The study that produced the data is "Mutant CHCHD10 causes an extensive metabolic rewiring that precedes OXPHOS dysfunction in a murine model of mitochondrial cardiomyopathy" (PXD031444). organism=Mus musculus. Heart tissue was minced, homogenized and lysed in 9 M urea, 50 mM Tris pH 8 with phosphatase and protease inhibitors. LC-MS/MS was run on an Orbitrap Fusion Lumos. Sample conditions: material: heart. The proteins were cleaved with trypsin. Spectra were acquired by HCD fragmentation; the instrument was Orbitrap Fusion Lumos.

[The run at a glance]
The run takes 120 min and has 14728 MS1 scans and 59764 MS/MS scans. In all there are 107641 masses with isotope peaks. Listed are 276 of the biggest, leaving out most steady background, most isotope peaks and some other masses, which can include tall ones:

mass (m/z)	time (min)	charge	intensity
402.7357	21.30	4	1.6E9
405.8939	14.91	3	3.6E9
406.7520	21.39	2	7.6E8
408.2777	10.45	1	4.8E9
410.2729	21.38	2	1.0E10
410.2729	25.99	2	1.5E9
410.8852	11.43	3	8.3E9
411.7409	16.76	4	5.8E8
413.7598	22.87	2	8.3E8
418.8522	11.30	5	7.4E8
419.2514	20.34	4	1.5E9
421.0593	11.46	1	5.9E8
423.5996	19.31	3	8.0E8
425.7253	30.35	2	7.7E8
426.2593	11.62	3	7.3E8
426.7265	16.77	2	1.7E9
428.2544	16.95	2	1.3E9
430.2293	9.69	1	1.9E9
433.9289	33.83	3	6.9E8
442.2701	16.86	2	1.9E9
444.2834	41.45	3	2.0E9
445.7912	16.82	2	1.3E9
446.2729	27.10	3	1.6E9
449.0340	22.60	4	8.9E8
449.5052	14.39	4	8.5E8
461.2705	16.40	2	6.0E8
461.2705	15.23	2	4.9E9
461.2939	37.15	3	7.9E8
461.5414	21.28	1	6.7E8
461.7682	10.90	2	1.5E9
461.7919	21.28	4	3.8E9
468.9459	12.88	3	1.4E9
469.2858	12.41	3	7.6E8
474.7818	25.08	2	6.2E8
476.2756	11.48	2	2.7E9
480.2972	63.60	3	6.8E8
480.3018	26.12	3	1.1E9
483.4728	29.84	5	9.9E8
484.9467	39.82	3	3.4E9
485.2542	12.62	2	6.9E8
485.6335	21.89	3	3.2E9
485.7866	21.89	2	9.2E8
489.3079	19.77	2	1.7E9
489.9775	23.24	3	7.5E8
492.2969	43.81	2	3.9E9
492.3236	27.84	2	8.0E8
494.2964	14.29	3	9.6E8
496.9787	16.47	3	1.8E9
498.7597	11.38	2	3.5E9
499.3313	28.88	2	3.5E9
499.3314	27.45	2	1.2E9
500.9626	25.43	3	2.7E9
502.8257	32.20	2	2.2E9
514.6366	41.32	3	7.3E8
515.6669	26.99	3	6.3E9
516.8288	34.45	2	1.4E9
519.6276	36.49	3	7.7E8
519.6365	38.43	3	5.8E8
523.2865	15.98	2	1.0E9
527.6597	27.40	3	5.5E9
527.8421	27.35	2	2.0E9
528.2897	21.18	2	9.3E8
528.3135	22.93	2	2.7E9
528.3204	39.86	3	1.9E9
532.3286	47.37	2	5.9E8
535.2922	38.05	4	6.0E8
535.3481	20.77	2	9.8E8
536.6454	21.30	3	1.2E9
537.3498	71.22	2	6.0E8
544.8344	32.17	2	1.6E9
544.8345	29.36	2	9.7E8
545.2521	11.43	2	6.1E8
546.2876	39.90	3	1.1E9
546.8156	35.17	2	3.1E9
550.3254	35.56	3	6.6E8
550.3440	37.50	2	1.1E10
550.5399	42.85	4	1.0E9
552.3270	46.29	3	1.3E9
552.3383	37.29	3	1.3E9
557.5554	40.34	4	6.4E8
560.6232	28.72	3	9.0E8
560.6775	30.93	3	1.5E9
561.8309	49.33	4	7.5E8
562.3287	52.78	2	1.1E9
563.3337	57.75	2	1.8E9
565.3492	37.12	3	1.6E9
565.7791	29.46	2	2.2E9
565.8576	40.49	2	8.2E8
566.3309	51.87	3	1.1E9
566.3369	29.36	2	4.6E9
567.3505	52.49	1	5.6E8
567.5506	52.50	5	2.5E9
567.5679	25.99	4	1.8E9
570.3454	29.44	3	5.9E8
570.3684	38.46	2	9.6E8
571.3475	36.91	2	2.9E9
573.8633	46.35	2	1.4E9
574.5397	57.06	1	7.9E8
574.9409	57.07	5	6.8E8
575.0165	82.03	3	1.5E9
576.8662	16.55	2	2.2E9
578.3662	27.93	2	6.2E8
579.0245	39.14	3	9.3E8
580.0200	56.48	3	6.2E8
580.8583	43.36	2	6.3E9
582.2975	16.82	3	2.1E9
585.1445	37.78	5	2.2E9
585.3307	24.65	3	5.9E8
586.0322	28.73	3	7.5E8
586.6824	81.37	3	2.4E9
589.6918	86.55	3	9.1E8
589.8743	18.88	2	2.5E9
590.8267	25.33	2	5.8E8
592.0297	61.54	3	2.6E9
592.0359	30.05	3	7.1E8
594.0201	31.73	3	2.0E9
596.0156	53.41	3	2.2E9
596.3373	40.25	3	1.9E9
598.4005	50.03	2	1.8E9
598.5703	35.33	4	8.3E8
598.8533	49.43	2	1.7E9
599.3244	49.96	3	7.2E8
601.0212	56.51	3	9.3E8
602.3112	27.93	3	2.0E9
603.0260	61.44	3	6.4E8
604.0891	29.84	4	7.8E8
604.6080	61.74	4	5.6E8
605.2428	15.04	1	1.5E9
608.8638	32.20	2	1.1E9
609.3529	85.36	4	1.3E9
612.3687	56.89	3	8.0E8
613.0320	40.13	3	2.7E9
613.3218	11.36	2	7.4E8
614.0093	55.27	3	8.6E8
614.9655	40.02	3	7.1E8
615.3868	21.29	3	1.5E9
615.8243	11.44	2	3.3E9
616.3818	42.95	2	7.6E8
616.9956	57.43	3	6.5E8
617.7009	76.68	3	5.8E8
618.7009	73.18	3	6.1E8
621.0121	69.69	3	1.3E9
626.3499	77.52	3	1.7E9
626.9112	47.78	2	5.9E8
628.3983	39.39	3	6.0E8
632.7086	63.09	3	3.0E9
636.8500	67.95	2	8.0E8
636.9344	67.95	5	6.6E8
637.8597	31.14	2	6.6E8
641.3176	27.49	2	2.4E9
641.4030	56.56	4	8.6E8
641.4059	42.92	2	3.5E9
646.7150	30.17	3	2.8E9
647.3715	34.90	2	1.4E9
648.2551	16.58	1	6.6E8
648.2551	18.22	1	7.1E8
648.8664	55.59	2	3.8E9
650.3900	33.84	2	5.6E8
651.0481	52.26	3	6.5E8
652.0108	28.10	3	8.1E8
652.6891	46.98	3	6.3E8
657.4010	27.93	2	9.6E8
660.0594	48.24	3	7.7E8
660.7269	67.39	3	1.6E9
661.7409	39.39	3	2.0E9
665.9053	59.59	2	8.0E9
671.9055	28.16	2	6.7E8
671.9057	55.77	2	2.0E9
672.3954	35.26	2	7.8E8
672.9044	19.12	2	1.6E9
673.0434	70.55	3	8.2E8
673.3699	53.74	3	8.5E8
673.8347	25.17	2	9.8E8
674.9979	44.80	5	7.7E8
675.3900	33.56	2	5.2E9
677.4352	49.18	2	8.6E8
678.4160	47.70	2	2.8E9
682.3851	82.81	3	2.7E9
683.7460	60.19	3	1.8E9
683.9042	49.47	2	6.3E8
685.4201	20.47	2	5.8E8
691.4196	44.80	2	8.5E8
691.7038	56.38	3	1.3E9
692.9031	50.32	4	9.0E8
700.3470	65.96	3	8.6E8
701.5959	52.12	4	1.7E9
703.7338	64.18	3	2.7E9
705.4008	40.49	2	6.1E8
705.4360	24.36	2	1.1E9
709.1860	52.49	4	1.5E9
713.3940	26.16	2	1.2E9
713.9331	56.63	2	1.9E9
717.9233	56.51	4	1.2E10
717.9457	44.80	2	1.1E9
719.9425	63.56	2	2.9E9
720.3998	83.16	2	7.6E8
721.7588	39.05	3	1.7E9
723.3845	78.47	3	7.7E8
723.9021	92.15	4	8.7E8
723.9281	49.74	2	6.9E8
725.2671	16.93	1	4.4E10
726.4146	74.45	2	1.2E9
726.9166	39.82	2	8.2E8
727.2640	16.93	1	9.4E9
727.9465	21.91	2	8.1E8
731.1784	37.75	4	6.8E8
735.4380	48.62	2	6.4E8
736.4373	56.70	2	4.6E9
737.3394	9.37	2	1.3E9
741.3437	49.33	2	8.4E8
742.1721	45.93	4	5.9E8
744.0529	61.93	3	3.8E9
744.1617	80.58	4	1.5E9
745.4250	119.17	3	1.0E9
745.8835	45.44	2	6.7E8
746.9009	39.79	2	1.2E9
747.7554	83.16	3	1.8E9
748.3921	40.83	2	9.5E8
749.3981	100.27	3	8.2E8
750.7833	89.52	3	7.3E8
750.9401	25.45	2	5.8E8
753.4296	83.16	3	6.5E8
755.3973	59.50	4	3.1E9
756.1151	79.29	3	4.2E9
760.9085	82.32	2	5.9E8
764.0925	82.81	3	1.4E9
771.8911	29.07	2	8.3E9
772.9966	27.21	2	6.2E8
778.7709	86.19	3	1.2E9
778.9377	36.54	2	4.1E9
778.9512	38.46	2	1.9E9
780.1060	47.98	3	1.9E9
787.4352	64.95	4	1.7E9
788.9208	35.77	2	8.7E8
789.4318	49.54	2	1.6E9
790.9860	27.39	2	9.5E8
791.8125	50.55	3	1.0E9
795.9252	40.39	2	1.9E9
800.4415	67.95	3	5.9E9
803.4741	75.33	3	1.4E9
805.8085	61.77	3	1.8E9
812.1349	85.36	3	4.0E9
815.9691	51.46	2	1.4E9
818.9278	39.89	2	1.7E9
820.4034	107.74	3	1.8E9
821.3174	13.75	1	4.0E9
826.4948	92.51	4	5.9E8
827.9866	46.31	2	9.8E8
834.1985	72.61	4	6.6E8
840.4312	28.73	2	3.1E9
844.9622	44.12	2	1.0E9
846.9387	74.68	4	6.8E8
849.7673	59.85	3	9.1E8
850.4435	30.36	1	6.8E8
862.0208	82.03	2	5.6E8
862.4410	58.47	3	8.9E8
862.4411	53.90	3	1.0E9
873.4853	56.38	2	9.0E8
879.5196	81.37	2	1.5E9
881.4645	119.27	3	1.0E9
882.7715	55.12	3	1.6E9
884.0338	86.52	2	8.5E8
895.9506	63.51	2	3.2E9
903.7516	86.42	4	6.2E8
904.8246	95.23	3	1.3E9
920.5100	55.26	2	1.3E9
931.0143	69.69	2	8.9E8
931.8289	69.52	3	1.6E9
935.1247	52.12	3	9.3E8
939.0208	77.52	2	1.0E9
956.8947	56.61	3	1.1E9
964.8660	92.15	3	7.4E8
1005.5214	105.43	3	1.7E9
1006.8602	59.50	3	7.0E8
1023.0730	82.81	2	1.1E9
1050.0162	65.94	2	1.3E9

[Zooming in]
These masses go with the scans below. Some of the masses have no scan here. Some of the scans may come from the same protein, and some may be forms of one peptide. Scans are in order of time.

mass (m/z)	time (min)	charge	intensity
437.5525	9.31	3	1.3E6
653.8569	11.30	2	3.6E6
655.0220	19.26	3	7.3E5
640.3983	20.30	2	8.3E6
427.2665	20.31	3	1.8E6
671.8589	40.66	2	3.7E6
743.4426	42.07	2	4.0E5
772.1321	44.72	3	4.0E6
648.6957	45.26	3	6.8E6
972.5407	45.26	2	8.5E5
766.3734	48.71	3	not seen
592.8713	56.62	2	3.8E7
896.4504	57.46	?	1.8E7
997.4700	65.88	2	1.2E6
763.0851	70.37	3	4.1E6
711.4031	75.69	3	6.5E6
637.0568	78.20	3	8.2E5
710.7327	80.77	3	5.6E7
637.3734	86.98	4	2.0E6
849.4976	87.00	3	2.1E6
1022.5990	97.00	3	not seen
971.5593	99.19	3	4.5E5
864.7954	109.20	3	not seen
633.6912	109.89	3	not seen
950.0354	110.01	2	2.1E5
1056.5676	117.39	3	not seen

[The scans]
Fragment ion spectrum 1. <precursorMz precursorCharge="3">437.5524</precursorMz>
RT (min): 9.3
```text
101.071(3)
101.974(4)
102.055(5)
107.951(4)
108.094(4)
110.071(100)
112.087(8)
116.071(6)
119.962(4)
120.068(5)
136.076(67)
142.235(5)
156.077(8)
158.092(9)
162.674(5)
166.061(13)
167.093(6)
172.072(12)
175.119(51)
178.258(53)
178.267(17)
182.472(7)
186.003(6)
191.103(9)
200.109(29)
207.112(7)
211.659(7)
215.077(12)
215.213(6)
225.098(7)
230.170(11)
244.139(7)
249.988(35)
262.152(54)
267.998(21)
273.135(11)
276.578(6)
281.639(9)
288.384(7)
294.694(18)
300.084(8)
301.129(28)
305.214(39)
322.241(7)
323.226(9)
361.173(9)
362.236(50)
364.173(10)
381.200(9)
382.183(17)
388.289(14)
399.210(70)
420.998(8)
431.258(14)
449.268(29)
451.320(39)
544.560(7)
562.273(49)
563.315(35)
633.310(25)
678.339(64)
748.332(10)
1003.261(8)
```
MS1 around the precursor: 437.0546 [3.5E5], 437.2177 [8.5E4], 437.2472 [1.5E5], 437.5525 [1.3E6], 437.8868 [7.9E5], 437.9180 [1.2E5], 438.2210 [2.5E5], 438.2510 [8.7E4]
Identified fragments: 110.071 imm H | 399.210 y3 | 136.076 imm Y | 678.339 b4 | 262.152 y2 | 175.119 y1 | 362.236 b1 | 562.273 y4 | 305.214 intact tag | 563.315 b3 | 449.268 b2 | 200.109 y3++ | 301.129 internal YH | 633.310 y5 | 382.183 y3-NH3 | 431.258 b2-H2O | 273.135 internal YH-CO | 748.332 y6 | 158.092 y1-NH3 | 281.639 y4++ | 381.200 y3-H2O | 191.103 y3-H2O++ | 112.087 imm R-NH3 | 244.139 y2-H2O | 225.098 internal HS
Assignment: [TMTpro]-GSNDAYHSR
Posterior probability: 99%
Source protein: Cystatin-C (Cst3, P21460)

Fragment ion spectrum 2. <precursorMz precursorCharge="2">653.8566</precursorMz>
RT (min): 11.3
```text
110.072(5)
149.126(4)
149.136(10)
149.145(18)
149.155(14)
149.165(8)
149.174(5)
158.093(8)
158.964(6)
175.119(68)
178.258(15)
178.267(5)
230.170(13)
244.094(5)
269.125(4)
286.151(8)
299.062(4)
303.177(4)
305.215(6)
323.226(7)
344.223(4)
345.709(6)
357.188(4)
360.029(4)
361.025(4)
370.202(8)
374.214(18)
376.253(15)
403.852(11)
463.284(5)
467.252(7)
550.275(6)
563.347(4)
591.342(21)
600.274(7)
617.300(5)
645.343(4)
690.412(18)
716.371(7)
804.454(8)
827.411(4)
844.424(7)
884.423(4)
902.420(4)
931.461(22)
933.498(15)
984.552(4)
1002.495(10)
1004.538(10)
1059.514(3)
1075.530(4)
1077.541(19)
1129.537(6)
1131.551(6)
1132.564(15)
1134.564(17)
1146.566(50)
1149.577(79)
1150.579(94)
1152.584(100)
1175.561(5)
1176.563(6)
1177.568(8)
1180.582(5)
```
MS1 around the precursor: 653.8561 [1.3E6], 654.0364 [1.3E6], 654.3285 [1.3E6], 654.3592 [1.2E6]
Identified fragments: 175.119 y1 | 931.461 y8 | 591.342 b3 | 374.214 y3 | 690.412 b4 | 933.498 b6 | 376.253 b1 | 1004.538 b7 | 286.151 y2-NH3 | 158.093 y1-NH3 | 804.454 b5 | 844.424 y7 | 600.274 y5-NH3 | 716.371 y6 | 305.215 intact tag | 463.284 b2 | 617.300 y5 | 645.343 precursor-NH3++ | 303.177 y2 | 357.188 y3-NH3 | 563.347 a3
Assignment: [TMTpro]-ASQVNEAQR
Posterior probability: 99%
Source protein: Perlecan (heparan sulfate proteoglycan 2) (Hspg2, A0A571BD72)

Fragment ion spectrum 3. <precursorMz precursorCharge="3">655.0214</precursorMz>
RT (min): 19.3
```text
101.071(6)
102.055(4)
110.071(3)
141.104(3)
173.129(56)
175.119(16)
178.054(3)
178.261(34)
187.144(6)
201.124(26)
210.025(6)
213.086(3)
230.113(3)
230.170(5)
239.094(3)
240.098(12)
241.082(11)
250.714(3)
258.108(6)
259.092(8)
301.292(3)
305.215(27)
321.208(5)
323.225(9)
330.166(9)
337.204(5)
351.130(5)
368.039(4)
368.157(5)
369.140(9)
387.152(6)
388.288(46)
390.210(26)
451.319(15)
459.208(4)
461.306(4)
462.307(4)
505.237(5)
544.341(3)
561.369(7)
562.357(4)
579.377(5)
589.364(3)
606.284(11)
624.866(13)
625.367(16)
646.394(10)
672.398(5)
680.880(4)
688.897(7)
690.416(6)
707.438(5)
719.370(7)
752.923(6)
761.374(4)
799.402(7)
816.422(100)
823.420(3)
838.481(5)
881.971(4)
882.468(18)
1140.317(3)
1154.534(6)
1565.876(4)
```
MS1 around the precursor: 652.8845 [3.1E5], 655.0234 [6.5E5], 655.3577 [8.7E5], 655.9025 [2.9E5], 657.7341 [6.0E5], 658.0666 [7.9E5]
Identified fragments: 816.422 y7 | 173.129 a2 | 305.215 intact tag | 201.124 b2 | 390.210 y3 | 175.119 y1 | 625.367 y8++ iso1 | 624.866 y8++ | 240.098 internal EQ-H2O | 606.284 y5 | 241.082 internal EE-H2O | 369.140 internal EEQ-H2O | 330.166 b3 | 259.092 internal EE | 561.369 internal QK[TMTpro] | 688.897 y9++ | 799.402 y7-NH3 | 719.370 y6 | 752.923 y10++ | 258.108 internal EQ | 101.071 imm Q | 387.152 internal EEQ | 505.237 y4 | 102.055 imm E | 881.971 y12++ | 459.208 b4 | 230.113 internal EQ-CO
Assignment: SIEEQQK[TMTpro]PLTDSQR
Posterior probability: 99%
Source protein: Protein argonaute-2 (Ago2, Q8CJG0)

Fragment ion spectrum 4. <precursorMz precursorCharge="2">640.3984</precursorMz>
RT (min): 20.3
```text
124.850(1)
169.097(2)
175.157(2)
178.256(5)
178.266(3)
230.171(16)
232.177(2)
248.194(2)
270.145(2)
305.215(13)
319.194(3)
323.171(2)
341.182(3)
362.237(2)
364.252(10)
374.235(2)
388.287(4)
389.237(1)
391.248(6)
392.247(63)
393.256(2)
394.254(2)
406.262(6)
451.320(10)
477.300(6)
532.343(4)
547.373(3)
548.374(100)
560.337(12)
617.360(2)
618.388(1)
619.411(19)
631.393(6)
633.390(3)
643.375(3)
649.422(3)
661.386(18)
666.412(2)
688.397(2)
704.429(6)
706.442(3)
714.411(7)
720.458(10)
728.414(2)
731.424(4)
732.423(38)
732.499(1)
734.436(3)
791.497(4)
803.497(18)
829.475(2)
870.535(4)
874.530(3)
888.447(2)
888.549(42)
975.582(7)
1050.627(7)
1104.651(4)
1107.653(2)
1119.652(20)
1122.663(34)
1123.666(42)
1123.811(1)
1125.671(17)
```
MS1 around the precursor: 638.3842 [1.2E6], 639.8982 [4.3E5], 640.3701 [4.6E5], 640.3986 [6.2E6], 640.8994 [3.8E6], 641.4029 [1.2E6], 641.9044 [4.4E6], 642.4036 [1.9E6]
Identified fragments: 548.374 y2 | 392.247 b1 | 888.549 y6 | 732.423 b5 | 619.411 y3 | 661.386 b4 | 305.215 intact tag | 560.337 b3 | 364.252 a1 | 720.458 y4 | 451.320 y1 | 714.411 b5-H2O | 704.429 a5 | 631.393 precursor-H2O++ | 791.497 y5 | 870.535 y6-H2O | 532.343 a3 | 643.375 b4-H2O | 341.182 internal PATA | 633.390 a4 | 829.475 b6 | 270.145 internal PAT | 169.097 internal PA
Assignment: [TMTpro]-SPATAPK[TMTpro]
Posterior probability: 90%

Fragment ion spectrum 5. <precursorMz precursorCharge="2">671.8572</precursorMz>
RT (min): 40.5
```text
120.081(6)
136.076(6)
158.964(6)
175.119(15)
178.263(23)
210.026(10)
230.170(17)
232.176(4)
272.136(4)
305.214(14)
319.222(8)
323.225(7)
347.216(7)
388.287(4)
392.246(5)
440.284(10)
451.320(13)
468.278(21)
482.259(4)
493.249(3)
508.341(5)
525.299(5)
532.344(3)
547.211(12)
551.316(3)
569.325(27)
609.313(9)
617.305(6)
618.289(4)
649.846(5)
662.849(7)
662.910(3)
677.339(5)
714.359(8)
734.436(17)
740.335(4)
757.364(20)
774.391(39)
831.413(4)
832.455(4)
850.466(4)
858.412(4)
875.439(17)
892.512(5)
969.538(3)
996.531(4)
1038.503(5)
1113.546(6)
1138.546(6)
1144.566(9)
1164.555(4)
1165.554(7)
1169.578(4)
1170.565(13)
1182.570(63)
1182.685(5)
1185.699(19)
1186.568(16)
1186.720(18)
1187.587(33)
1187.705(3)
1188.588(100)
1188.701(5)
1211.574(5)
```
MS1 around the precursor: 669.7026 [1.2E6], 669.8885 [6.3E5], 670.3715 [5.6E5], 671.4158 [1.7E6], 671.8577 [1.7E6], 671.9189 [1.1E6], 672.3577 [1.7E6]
Identified fragments: 774.391 y7 | 569.325 b2 | 468.278 b1 | 757.364 y7-NH3 | 875.439 y8 | 175.119 y1 | 305.214 intact tag | 440.284 a1 | 662.849 precursor-H2O++ | 120.081 imm F | 136.076 imm Y | 677.339 y6 | 850.466 b5 | 832.455 b5-H2O | 858.412 y8-NH3 | 272.136 y2-NH3 | 493.249 y4 | 551.316 b2-H2O
Assignment: [TMTpro]-YTPPSFGNR
Posterior probability: 99%
Source protein: Trans-2,3-enoyl-CoA reductase-like (Tecrl, Q8BFZ1)

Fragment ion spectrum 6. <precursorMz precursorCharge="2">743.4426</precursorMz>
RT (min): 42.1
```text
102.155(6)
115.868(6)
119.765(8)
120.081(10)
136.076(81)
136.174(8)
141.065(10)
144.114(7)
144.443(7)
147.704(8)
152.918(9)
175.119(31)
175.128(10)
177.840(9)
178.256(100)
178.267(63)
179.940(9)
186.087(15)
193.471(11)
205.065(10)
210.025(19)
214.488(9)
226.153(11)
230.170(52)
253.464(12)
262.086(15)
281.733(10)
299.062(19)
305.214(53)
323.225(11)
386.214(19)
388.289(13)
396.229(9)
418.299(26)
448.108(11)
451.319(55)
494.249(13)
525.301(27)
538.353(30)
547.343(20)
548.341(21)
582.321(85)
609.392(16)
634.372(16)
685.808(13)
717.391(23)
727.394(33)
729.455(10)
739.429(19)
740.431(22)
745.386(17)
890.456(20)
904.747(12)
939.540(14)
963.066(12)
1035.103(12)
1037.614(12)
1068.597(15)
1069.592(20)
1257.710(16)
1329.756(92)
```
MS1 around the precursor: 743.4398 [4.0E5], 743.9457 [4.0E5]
Identified fragments: 451.319 y1 | 305.214 intact tag | 538.353 y2 | 418.299 b1 | 547.343 b2 | 739.429 y4 | 634.372 b3 | 1068.597 y7 | 939.540 y6 | 729.455 b4-H2O
Assignment: [TMTpro]-IESISNSK[TMTpro]
Posterior probability: 98%
Source protein: Macrophage scavenger receptor types I and II (Msr1, P30204)

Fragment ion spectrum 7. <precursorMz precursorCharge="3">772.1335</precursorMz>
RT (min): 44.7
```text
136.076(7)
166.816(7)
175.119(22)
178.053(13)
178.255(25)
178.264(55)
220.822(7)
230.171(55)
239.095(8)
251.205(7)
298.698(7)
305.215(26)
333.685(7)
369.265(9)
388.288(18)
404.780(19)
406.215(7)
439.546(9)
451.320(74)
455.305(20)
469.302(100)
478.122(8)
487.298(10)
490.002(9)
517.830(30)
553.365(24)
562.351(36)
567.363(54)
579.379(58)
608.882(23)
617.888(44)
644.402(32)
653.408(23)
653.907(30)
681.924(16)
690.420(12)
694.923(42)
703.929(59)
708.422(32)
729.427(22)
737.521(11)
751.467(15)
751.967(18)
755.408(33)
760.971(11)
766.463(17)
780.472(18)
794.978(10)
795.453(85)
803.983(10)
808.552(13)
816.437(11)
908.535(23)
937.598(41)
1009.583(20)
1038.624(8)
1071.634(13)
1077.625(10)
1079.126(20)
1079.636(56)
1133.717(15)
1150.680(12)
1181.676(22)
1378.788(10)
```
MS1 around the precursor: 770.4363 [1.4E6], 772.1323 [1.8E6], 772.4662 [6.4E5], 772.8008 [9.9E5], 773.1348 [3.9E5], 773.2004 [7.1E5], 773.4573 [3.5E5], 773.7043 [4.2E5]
Identified fragments: 469.302 b3++ | 795.453 y4 | 451.320 y1 | 703.929 b8++ | 579.379 y2 | 567.363 b5++ | 617.888 b6++ | 694.923 b8-H2O++ | 937.598 b3 | 562.351 y2-NH3 | 708.422 y3 | 644.402 b7-H2O++ | 653.907 b7++ iso1 | 517.830 b4++ | 305.215 intact tag | 908.535 y5 | 653.408 b7++ | 608.882 b6-H2O++ | 1181.676 y8 | 1009.583 y6 | 404.780 b2++ | 751.967 b9-NH3++ | 766.463 precursor-NH3+++ | 1133.717 b5 | 751.467 b9-H2O++ | 808.552 b2 | 737.521 b1 | 803.983 b10++ | 794.978 b10-H2O++ | 369.265 b1++
Assignment: [TMTpro]-K[TMTpro]AEPVTATLSEQK[TMTpro]
Posterior probability: 99%
Source protein: Alpha/beta-tubulin-N-acetyltransferase 9 (Nat9, Q3UG98)

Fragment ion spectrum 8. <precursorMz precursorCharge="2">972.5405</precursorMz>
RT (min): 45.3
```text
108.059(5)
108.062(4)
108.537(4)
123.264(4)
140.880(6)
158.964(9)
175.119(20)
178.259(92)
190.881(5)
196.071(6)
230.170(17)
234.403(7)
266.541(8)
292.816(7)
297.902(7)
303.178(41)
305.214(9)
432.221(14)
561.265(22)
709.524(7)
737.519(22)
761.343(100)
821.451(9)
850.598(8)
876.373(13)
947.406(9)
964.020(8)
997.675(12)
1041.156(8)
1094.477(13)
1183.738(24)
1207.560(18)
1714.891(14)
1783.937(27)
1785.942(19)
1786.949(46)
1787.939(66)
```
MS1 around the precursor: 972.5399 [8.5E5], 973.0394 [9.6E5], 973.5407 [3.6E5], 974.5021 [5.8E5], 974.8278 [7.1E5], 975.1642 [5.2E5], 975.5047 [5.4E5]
Identified fragments: 761.343 y6 | 303.178 y2 | 1183.738 b5 | 561.265 y4 | 737.519 b1 | 175.119 y1 | 1207.560 y10 | 432.221 y3 | 876.373 y7 | 1094.477 y9 | 997.675 b3 | 947.406 y8 | 821.451 b9++ | 305.214 intact tag | 850.598 b2 | 964.020 precursor-NH3++ | 709.524 a1
Assignment: [TMTpro]-K[TMTpro]LFADAEEEQR
Posterior probability: 99%
Source protein: Vesicle-fusing ATPase (Nsf, P46460)

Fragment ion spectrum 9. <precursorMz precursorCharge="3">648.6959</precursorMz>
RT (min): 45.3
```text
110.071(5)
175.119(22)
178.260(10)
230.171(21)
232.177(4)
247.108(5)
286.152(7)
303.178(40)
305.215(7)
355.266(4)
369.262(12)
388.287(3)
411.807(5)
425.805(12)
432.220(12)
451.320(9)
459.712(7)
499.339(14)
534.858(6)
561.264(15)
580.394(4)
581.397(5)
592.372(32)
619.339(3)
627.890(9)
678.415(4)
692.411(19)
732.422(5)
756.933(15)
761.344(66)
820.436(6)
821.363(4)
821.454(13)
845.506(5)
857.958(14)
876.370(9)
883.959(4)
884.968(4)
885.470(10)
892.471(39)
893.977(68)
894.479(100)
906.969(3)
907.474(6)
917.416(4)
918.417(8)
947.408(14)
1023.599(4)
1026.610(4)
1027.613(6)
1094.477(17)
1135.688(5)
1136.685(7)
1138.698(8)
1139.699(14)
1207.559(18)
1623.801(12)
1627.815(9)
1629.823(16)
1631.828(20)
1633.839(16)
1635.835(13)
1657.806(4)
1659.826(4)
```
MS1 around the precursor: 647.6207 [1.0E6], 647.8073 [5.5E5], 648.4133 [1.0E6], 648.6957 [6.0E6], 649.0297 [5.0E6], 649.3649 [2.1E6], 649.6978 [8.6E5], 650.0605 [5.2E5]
Same neutral mass as scan 8, at another charge and at about the same time. The peaks in common include scan 8's y2, y3, y4, y6, y7, y8, y9 and y10.
Identified fragments: 761.344 y6 | 303.178 y2 | 592.372 b5++ | 175.119 y1 | 692.411 b7++ | 1207.559 y10 | 1094.477 y9 | 756.933 b8++ | 561.264 y4 | 947.408 y8 | 499.339 b3++ | 821.454 b9++ | 425.805 b2++ | 432.220 y3 | 369.262 b1++ | 627.890 b6++ | 876.370 y7 | 305.215 intact tag | 286.152 y2-NH3 | 534.858 b4++
Assignment: [TMTpro]-K[TMTpro]LFADAEEEQR
Posterior probability: 99%
Source protein: Vesicle-fusing ATPase (Nsf, P46460)

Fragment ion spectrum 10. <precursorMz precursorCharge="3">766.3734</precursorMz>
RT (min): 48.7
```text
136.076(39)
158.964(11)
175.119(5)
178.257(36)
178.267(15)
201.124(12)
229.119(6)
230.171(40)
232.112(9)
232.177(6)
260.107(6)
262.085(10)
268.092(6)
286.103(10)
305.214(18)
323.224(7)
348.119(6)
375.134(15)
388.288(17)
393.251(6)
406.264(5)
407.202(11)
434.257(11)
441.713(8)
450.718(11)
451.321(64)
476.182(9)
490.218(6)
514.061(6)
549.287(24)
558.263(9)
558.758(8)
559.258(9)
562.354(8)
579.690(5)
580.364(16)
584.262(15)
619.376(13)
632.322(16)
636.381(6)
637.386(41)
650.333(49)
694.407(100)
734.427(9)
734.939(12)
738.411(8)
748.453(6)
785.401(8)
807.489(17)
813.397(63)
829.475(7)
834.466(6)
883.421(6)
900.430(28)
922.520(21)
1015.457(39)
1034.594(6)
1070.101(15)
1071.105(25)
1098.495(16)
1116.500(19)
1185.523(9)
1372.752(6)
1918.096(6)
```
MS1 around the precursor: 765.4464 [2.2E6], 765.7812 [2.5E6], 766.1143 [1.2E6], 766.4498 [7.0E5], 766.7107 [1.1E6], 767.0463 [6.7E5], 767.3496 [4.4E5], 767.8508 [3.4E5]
Identified fragments: 694.407 y4 | 451.321 y1 | 813.397 b4 | 650.333 b3 | 637.386 y3 | 1015.457 b6 | 136.076 imm Y | 900.430 b5 | 549.287 b2 | 922.520 y6 | 1116.500 b7 | 305.214 intact tag | 807.489 y5 | 1098.495 b7-H2O | 580.364 y2 | 632.322 b3-H2O | 375.134 internal C[Carbamidomethyl]VD | 619.376 y3-H2O | 201.124 internal DL-CO | 434.257 b1 | 262.085 internal TC[Carbamidomethyl] | 232.112 internal C[Carbamidomethyl]V-CO | 476.182 internal DTC[Carbamidomethyl]V | 785.401 a4 | 562.354 y2-H2O | 260.107 internal C[Carbamidomethyl]V | 229.119 internal DL | 406.264 a1
Assignment: [TMTpro]-EDTYSDTC[Carbamidomethyl]VDLGGEK[TMTpro]
Posterior probability: 99%
Source protein: Nuclear pore complex protein Nup133 (Nup133, Q8R0G9)

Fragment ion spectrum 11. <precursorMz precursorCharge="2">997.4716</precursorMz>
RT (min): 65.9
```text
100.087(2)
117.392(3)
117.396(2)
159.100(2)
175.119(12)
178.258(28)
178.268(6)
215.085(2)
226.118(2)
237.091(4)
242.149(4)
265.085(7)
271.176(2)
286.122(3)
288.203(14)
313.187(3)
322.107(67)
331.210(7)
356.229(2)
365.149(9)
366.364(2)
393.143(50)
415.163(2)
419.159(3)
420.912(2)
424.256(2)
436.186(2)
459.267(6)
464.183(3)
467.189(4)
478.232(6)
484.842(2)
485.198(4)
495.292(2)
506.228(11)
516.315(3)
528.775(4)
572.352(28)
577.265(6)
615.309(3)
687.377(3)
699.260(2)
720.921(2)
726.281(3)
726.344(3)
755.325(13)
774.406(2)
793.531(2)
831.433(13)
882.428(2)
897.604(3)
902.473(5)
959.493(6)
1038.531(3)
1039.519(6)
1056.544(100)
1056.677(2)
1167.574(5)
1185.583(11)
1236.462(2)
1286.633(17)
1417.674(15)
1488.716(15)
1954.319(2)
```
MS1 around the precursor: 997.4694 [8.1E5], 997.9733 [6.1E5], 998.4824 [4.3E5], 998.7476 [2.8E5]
Identified fragments: none made
Assignment: none found

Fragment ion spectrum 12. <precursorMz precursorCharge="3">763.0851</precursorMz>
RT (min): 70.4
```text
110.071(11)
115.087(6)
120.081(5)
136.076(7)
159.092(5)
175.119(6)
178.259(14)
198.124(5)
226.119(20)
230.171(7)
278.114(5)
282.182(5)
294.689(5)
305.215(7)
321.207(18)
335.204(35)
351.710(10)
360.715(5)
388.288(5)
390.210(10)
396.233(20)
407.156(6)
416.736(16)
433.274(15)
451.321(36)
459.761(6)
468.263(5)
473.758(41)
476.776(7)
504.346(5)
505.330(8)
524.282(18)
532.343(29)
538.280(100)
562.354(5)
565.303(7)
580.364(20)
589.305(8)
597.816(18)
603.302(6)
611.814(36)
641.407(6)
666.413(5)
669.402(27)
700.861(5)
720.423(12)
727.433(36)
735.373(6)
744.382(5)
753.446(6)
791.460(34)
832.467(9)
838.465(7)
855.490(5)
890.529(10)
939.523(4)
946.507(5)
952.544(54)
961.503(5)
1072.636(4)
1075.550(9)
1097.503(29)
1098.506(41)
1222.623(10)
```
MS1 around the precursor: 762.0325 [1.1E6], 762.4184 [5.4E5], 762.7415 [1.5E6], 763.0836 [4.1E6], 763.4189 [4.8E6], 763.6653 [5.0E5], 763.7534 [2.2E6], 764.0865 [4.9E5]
Identified fragments: 538.280 b6++ | 952.544 y5 | 473.758 b5++ | 451.321 y1 | 727.433 y3 | 611.814 b7++ | 335.204 b3++ | 532.343 b2 | 669.402 b3 | 226.119 internal PQ | 580.364 y2 | 416.736 b4++ | 433.274 b1 | 110.071 imm H | 1222.623 b7 | 1075.550 b6 | 832.467 b4 | 136.076 imm Y | 476.776 y5++ | 305.215 intact tag | 838.465 y4-NH3 | 641.407 a3 | 407.156 internal YNE | 603.302 b7-NH3++ | 855.490 y4 | 946.507 b5 | 562.354 y2-H2O | 198.124 internal PQ-CO | 278.114 internal YN | 468.263 y5-NH3++ | 504.346 a2 | 120.081 imm F
Assignment: [TMTpro]-QVHYNEFIPQFEK[TMTpro]
Posterior probability: 99%
Source protein: Tubulin--tyrosine ligase-like protein 12 (Ttll12, Q3UDE2)
Probable co-eluting peptide: [TMTpro]-TVTNAVVTVPAYFNDSQR, 3+, precursor 762.74. Ions: 175.119 y1 | 390.210 y3 | 505.330 b2 | 720.423 b4 | 791.460 b5 | 890.529 b6 | 1097.503 y9

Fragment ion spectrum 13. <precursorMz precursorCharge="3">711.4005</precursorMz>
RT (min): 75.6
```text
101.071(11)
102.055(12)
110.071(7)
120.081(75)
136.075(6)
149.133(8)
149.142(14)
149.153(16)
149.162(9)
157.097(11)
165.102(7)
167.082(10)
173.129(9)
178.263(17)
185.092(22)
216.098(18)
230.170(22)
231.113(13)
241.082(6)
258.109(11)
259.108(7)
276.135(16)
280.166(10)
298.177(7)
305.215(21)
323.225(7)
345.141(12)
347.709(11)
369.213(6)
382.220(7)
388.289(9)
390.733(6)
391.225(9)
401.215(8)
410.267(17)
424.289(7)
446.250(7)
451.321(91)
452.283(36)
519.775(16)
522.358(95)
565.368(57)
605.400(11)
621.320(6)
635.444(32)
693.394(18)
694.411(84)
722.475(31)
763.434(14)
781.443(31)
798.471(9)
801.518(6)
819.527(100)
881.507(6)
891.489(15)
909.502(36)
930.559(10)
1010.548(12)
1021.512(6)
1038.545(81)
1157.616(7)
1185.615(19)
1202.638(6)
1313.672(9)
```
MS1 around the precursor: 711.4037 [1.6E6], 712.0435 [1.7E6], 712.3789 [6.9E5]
Identified fragments: 819.527 y5 | 522.358 y2 | 451.321 y1 | 694.411 b3 | 1038.545 b6 | 120.081 imm F | 565.368 b2 | 452.283 b1 | 909.502 b5 | 635.444 y3 | 722.475 y4 | 781.443 b4 | 185.092 internal PS | 305.215 intact tag | 1185.615 b7 | 216.098 internal SQ | 410.267 y5++ | 276.135 internal FQ | 891.489 b5-H2O | 763.434 b4-H2O | 1010.548 a6 | 345.141 internal ESQ | 102.055 imm E | 157.097 internal PS-CO | 258.109 internal QE | 101.071 imm Q | 280.166 internal PSI-H2O | 167.082 internal PS-H2O | 930.559 y6-NH3 | 1313.672 b8 | 298.177 internal PSI | 1157.616 a7 | 424.289 a1 | 881.507 a5 | 1021.512 b6-NH3 | 801.518 y5-H2O | 369.213 internal PSIA
Assignment: [TMTpro]-FLESQEFQPSIAK[TMTpro]
Posterior probability: 99%
Source protein: Serine/threonine-protein phosphatase 2A 56 kDa regulatory subunit epsilon isoform (Ppp2r5e, Q61151)

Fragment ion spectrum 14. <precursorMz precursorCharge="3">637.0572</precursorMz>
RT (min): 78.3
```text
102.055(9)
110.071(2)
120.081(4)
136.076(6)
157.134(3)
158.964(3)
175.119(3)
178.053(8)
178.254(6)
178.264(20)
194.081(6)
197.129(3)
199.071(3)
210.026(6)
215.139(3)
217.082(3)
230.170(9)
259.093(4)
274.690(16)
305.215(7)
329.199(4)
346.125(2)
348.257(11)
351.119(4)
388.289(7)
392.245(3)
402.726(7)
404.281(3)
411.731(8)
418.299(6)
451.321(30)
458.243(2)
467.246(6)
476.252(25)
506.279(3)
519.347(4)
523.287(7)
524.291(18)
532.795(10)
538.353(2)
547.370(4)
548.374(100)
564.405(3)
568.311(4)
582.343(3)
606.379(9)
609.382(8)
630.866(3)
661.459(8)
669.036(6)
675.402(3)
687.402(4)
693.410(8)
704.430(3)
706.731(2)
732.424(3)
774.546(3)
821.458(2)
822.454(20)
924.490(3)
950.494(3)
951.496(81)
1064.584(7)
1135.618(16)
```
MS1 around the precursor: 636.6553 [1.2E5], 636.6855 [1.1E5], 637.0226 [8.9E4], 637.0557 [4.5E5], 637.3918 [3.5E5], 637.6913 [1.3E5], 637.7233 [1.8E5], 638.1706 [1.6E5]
Identified fragments: 548.374 y2 | 951.496 b6 | 451.321 y1 | 822.454 b5 | 274.690 y2++ | 1135.618 b8 | 606.379 b3 | 102.055 imm E | 661.459 y3 | 693.410 b4 | 1064.584 b7 | 305.215 intact tag | 418.299 b1 | 259.093 internal EE | 519.347 b2 | 687.402 y10-NH3++ | 675.402 b4-H2O | 199.071 internal SE-H2O | 774.546 y4 | 217.082 internal SE | 346.125 internal SEE
Assignment: [TMTpro]-LTSSEEIALLPK[TMTpro]
Posterior probability: 99%
Source protein: 5-formyltetrahydrofolate cyclo-ligase (Mthfs, Q9D110)

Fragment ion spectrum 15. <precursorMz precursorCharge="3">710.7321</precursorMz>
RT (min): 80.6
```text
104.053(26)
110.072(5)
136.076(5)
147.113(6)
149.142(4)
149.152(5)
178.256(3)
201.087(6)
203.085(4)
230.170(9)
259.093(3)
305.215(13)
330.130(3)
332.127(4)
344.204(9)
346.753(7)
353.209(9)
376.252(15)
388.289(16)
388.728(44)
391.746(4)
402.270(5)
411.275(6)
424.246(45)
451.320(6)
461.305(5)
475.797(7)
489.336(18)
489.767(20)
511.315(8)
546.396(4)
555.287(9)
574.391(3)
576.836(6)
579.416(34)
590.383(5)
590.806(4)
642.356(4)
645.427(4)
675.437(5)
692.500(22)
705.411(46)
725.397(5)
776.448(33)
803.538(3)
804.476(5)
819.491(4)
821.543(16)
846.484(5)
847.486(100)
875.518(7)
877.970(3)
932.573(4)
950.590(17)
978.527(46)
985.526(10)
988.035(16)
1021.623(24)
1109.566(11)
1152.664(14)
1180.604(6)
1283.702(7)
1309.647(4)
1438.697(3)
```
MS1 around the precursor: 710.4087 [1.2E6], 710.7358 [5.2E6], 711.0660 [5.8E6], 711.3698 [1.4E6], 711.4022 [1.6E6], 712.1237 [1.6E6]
Identified fragments: 705.411 b4 | 104.053 imm M | 1021.623 y6 | 489.336 b2 | 376.252 b1 | 305.215 intact tag | 511.315 y6++ | 451.320 y1 | 675.437 y3-H2O | 590.383 a3 | 546.396 y2-H2O | 877.970 y12++
Assignment: [TMTpro]-AIESM[Oxidation]EQQLSELK[TMTpro]
Posterior probability: 85%
Close rivals: something else 15%
Source protein: Nucleoprotein TPR (Tpr, F6ZDS4)

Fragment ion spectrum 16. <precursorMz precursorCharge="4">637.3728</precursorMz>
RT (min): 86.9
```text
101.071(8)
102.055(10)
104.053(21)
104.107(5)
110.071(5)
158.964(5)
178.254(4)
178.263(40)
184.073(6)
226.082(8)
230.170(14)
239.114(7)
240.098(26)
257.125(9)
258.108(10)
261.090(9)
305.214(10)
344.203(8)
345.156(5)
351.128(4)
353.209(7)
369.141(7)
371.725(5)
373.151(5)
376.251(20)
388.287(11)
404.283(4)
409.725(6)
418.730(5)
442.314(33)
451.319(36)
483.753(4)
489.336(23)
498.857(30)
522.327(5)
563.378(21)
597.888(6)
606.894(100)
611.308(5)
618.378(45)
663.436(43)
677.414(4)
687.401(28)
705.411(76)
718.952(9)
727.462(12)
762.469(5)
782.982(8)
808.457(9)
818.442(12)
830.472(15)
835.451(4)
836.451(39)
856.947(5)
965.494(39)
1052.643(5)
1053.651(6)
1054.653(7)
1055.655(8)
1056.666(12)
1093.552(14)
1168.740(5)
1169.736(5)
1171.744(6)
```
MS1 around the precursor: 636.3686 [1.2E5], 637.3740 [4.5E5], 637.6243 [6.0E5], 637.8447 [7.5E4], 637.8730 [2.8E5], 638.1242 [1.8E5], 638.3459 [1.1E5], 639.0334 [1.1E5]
Compared with scan 15, this peptide measures about 416.29 Da heavier. Recurring here: that scan's b1, b2, b4 and y1.
Identified fragments: 606.894 y5++ | 705.411 b4 | 618.378 b3 | 663.436 y6++ | 836.451 b5 | 965.494 b6 | 451.319 y1 | 442.314 y2++ | 498.857 y3++ | 687.401 b4-H2O | 240.098 internal EQ-H2O | 489.336 b2 | 563.378 y4++ | 104.053 imm M | 376.251 b1 | 1093.552 b7 | 727.462 y7++ | 818.442 b5-H2O | 305.214 intact tag | 102.055 imm E | 258.108 internal EQ | 808.457 a5 | 257.125 internal QQ | 718.952 y7-NH3++ | 261.090 internal ME | 782.982 y8-NH3++ | 101.071 imm Q | 597.888 y5-H2O++ | 762.469 internal SELK[TMTpro] | 677.414 a4
Assignment: [TMTpro]-AIESMEQQLSELK[TMTpro]K[TMTpro]
Posterior probability: 99%
Source protein: Nucleoprotein TPR (Tpr, F6ZDS4)

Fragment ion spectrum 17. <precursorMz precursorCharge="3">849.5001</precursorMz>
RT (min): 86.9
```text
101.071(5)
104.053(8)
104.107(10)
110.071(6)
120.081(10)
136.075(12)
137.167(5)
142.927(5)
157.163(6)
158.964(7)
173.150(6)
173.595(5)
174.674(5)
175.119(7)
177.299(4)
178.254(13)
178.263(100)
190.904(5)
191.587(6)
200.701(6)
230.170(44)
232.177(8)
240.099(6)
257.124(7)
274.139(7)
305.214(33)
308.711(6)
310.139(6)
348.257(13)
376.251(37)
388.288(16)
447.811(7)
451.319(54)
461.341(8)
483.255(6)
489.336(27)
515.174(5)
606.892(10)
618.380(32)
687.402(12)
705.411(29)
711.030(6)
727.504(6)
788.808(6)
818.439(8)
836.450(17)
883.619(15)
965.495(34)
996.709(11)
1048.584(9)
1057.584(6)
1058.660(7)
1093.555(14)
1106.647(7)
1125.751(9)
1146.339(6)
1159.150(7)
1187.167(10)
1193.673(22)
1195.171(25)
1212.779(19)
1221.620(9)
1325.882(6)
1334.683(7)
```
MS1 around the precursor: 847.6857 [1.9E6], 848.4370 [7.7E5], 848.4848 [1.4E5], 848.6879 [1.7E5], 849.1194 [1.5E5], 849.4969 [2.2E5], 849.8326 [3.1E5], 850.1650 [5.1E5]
The same neutral mass as scan 16, in a different charge state and at about the same time. The peaks in common include that scan's b2, b3, b4, b5, b6, b7, y1 and y5++.
Identified fragments: 451.319 y1 | 376.251 b1 | 965.495 b6 | 305.214 intact tag | 618.380 b3 | 705.411 b4 | 489.336 b2 | 1212.779 y5 | 836.450 b5 | 883.619 y2 | 1093.555 b7 | 348.257 a1 | 687.402 b4-H2O | 996.709 y3 | 606.892 y5++ | 1048.584 b13++ | 1221.620 b8 | 1125.751 y4 | 818.439 b5-H2O | 104.053 imm M | 461.341 a2 | 257.124 internal QQ | 1334.683 b9 | 1325.882 y6 | 101.071 imm Q
Assignment: [TMTpro]-AIESMEQQLSELK[TMTpro]K[TMTpro]
Posterior probability: 99%
Source protein: Nucleoprotein TPR (Tpr, F6ZDS4)

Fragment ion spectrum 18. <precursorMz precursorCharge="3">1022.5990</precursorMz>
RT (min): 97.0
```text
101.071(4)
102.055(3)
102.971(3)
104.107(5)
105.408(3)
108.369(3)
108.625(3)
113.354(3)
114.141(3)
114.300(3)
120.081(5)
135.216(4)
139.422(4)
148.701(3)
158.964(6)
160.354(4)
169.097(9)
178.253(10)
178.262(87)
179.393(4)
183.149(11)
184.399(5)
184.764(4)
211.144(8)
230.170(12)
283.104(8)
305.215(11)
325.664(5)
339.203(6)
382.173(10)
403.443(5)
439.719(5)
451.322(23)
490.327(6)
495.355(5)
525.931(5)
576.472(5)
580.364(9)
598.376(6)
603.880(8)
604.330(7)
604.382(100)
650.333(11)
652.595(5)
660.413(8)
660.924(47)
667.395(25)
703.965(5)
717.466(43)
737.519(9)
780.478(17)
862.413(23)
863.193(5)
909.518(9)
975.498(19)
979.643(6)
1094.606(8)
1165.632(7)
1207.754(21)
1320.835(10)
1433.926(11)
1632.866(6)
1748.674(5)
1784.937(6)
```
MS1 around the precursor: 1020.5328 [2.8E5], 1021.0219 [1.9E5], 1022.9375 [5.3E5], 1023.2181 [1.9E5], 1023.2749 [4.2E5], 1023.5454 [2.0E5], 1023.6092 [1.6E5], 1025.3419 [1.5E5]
Identified fragments: 604.382 b5++ | 660.924 b6++ | 717.466 b7++ | 667.395 y3 | 451.322 y1 | 1207.754 b5 | 780.478 y4 | 183.149 internal LP-CO | 1433.926 b7 | 305.215 intact tag | 1320.835 b6 | 580.364 y2 | 737.519 b1 | 909.518 y5 | 211.144 internal LP | 1094.606 y7 | 1165.632 y8 | 339.203 internal PLQ | 1632.866 y12 | 490.327 b3++ | 979.643 b3 | 101.071 imm Q | 102.055 imm E
Assignment: [TMTpro]-K[TMTpro]LELDILPLQEANAELSEK[TMTpro]
Posterior probability: 90%
Source protein: Nucleoprotein TPR (Tpr, F6ZDS4)

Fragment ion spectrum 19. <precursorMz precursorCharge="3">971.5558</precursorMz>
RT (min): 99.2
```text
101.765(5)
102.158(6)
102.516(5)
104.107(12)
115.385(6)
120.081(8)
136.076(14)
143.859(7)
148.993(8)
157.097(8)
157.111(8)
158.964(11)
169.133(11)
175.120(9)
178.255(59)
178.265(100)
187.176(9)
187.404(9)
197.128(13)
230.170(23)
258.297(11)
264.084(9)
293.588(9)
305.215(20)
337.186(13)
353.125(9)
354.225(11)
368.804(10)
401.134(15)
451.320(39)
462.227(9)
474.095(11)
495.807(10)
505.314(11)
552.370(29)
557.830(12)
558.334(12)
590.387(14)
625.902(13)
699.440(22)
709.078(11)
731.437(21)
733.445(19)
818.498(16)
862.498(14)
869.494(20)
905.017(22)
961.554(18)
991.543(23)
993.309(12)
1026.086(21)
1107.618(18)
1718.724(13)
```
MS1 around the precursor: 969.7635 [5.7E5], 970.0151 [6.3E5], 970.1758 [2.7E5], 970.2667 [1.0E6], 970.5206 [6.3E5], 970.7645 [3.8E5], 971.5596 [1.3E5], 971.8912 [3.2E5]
Identified fragments: 451.320 y1 | 552.370 y2 | 991.543 y5 | 699.440 y3 | 905.017 b11++ | 1026.086 b13++ | 305.215 intact tag | 869.494 b10++ | 1107.618 b14++ | 961.554 b12++ | 818.498 b5 | 862.498 y4 | 590.387 b3 | 136.076 imm Y | 625.902 b6++ | 120.081 imm F
Assignment: [TMTpro]-TLALDK[TMTpro]TEQEALEYFTK[TMTpro]
Posterior probability: 99%
Source protein: Phosphatidylinositol 4,5-bisphosphate 3-kinase catalytic subunit alpha isoform (Pik3ca, P42337)

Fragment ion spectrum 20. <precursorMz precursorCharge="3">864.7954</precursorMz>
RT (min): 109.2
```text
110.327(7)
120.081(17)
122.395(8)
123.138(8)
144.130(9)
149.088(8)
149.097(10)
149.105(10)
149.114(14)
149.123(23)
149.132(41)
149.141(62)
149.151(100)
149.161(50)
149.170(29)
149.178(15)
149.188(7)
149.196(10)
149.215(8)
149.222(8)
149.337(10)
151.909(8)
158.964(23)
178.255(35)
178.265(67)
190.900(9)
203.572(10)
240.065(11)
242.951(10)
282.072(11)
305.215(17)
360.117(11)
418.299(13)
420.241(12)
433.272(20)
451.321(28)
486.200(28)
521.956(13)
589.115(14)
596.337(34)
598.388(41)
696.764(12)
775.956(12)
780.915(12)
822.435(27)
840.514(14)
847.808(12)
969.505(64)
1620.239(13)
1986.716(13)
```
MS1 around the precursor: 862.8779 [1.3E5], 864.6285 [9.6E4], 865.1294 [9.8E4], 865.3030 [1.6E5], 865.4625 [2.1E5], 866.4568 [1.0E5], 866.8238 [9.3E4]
Identified fragments: 969.505 b5 | 598.388 y2 | 596.337 b2 | 486.200 internal PWSD | 451.321 y1 | 822.435 b4 | 433.272 b1 | 305.215 intact tag | 120.081 imm F | 840.514 y4
Assignment: [TMTpro]-QYPEFPWSDVQAEIFK[TMTpro]
Posterior probability: 90%
Source protein: Tubulin--tyrosine ligase-like protein 12 (Ttll12, Q3UDE2)

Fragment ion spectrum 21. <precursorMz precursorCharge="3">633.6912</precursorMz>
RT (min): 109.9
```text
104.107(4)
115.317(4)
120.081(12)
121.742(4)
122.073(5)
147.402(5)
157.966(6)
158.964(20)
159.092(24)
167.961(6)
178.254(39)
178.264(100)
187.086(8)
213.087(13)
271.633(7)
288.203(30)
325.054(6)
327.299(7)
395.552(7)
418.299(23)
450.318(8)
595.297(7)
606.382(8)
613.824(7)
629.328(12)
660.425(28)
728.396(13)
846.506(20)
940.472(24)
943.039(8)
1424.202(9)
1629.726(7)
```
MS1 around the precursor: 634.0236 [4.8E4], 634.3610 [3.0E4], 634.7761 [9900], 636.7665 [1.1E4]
Identified fragments: 288.203 y2 | 660.425 b3 | 940.472 y8 | 159.092 imm W | 418.299 b1 | 846.506 b4 | 728.396 y6 | 629.328 y5
Assignment: [TMTpro]-LLEWLPDVPEDIR
Posterior probability: 99%
Source protein: Patatin-like phospholipase domain-containing protein 2 (Pnpla2, Q8BJ56)

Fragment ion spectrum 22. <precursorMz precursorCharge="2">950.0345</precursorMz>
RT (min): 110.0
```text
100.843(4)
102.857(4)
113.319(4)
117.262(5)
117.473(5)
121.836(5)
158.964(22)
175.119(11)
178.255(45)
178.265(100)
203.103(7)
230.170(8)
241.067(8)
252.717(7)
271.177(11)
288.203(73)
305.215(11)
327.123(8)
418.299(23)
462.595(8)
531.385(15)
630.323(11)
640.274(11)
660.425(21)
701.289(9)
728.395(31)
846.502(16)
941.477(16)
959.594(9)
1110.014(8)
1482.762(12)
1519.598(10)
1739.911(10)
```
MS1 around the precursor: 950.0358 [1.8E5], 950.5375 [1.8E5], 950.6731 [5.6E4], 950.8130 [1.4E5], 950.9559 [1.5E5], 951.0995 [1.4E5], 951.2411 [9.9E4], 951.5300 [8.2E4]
The same neutral mass as scan 21, in a different charge state and at about the same time. Shared peaks include scan 21's b1, b3, b4, y2 and y6.
Identified fragments: 288.203 y2 | 728.395 y6 | 418.299 b1 | 660.425 b3 | 846.502 b4 | 531.385 b2 | 305.215 intact tag | 271.177 y2-NH3 | 175.119 y1 | 959.594 b5
Assignment: [TMTpro]-LLEWLPDVPEDIR
Posterior probability: 99%
Source protein: Patatin-like phospholipase domain-containing protein 2 (Pnpla2, Q8BJ56)

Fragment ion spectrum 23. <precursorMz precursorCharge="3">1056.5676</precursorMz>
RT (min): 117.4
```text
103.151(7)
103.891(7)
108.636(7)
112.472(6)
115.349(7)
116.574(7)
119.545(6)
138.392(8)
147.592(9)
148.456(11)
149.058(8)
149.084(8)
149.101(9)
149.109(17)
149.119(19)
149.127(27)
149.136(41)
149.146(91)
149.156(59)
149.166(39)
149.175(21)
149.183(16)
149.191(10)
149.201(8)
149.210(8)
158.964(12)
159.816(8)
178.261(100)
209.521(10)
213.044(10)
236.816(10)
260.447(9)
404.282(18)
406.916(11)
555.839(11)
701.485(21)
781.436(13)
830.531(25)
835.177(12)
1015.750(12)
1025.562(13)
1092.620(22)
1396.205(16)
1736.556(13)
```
Identified fragments: 830.531 b5 | 1092.620 b7 | 701.485 b4 | 404.282 b1 | 781.436 y4 | 1025.562 y6
Assignment: [TMTpro]-VILAEFDYTAQPLETFPFDQSK[TMTpro]
Posterior probability: 90%
Source protein: Sulfide:quinone oxidoreductase, mitochondrial (Sqor, Q9R112)

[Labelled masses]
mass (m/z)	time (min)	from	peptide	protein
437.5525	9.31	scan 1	[TMTpro]-GSNDAYHSR	Cst3
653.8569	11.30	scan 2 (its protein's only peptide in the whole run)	[TMTpro]-ASQVNEAQR	Hspg2 (rests on one peptide)
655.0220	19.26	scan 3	SIEEQQK[TMTpro]PLTDSQR	Ago2
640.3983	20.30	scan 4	[TMTpro]-SPATAPK[TMTpro]	-
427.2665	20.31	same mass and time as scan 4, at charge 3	[TMTpro]-SPATAPK[TMTpro]	-
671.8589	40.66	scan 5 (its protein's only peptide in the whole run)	[TMTpro]-YTPPSFGNR	Tecrl (rests on one peptide)
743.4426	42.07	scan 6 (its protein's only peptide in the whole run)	[TMTpro]-IESISNSK[TMTpro]	Msr1 (rests on one peptide)
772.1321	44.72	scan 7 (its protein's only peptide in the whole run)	[TMTpro]-K[TMTpro]AEPVTATLSEQK[TMTpro]	Nat9 (rests on one peptide)
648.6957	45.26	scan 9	[TMTpro]-K[TMTpro]LFADAEEEQR	Nsf
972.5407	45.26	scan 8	[TMTpro]-K[TMTpro]LFADAEEEQR	Nsf
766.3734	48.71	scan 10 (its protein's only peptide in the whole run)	[TMTpro]-EDTYSDTC[Carbamidomethyl]VDLGGEK[TMTpro]	Nup133 (rests on one peptide)
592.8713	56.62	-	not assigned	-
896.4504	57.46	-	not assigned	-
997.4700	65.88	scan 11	not assigned	-
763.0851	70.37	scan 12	[TMTpro]-QVHYNEFIPQFEK[TMTpro]	Ttll12
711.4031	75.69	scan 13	[TMTpro]-FLESQEFQPSIAK[TMTpro]	Ppp2r5e
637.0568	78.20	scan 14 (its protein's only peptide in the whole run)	[TMTpro]-LTSSEEIALLPK[TMTpro]	Mthfs (rests on one peptide)
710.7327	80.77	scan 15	[TMTpro]-AIESM[Oxidation]EQQLSELK[TMTpro]	Tpr
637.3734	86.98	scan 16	[TMTpro]-AIESMEQQLSELK[TMTpro]K[TMTpro]	Tpr
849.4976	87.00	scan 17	[TMTpro]-AIESMEQQLSELK[TMTpro]K[TMTpro]	Tpr
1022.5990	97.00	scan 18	[TMTpro]-K[TMTpro]LELDILPLQEANAELSEK[TMTpro]	Tpr
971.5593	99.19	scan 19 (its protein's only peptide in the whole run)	[TMTpro]-TLALDK[TMTpro]TEQEALEYFTK[TMTpro]	Pik3ca (rests on one peptide)
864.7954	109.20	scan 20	[TMTpro]-QYPEFPWSDVQAEIFK[TMTpro]	Ttll12
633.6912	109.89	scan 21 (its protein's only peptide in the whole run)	[TMTpro]-LLEWLPDVPEDIR	Pnpla2 (rests on one peptide)
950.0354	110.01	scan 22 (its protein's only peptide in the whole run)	[TMTpro]-LLEWLPDVPEDIR	Pnpla2 (rests on one peptide)
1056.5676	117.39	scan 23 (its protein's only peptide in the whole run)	[TMTpro]-VILAEFDYTAQPLETFPFDQSK[TMTpro]	Sqor (rests on one peptide)

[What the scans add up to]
- Scans 12 and 20: 2 peptides of Tubulin--tyrosine ligase-like protein 12 (Ttll12, Q3UDE2). These scans cover residues 520-548 of its 639 residues.
- Scans 15, 16, 17 and 18: 3 peptides of Nucleoprotein TPR (Tpr, F6ZDS4). These scans cover residues 1099-1112 and 1373-1391 of its 2431 residues.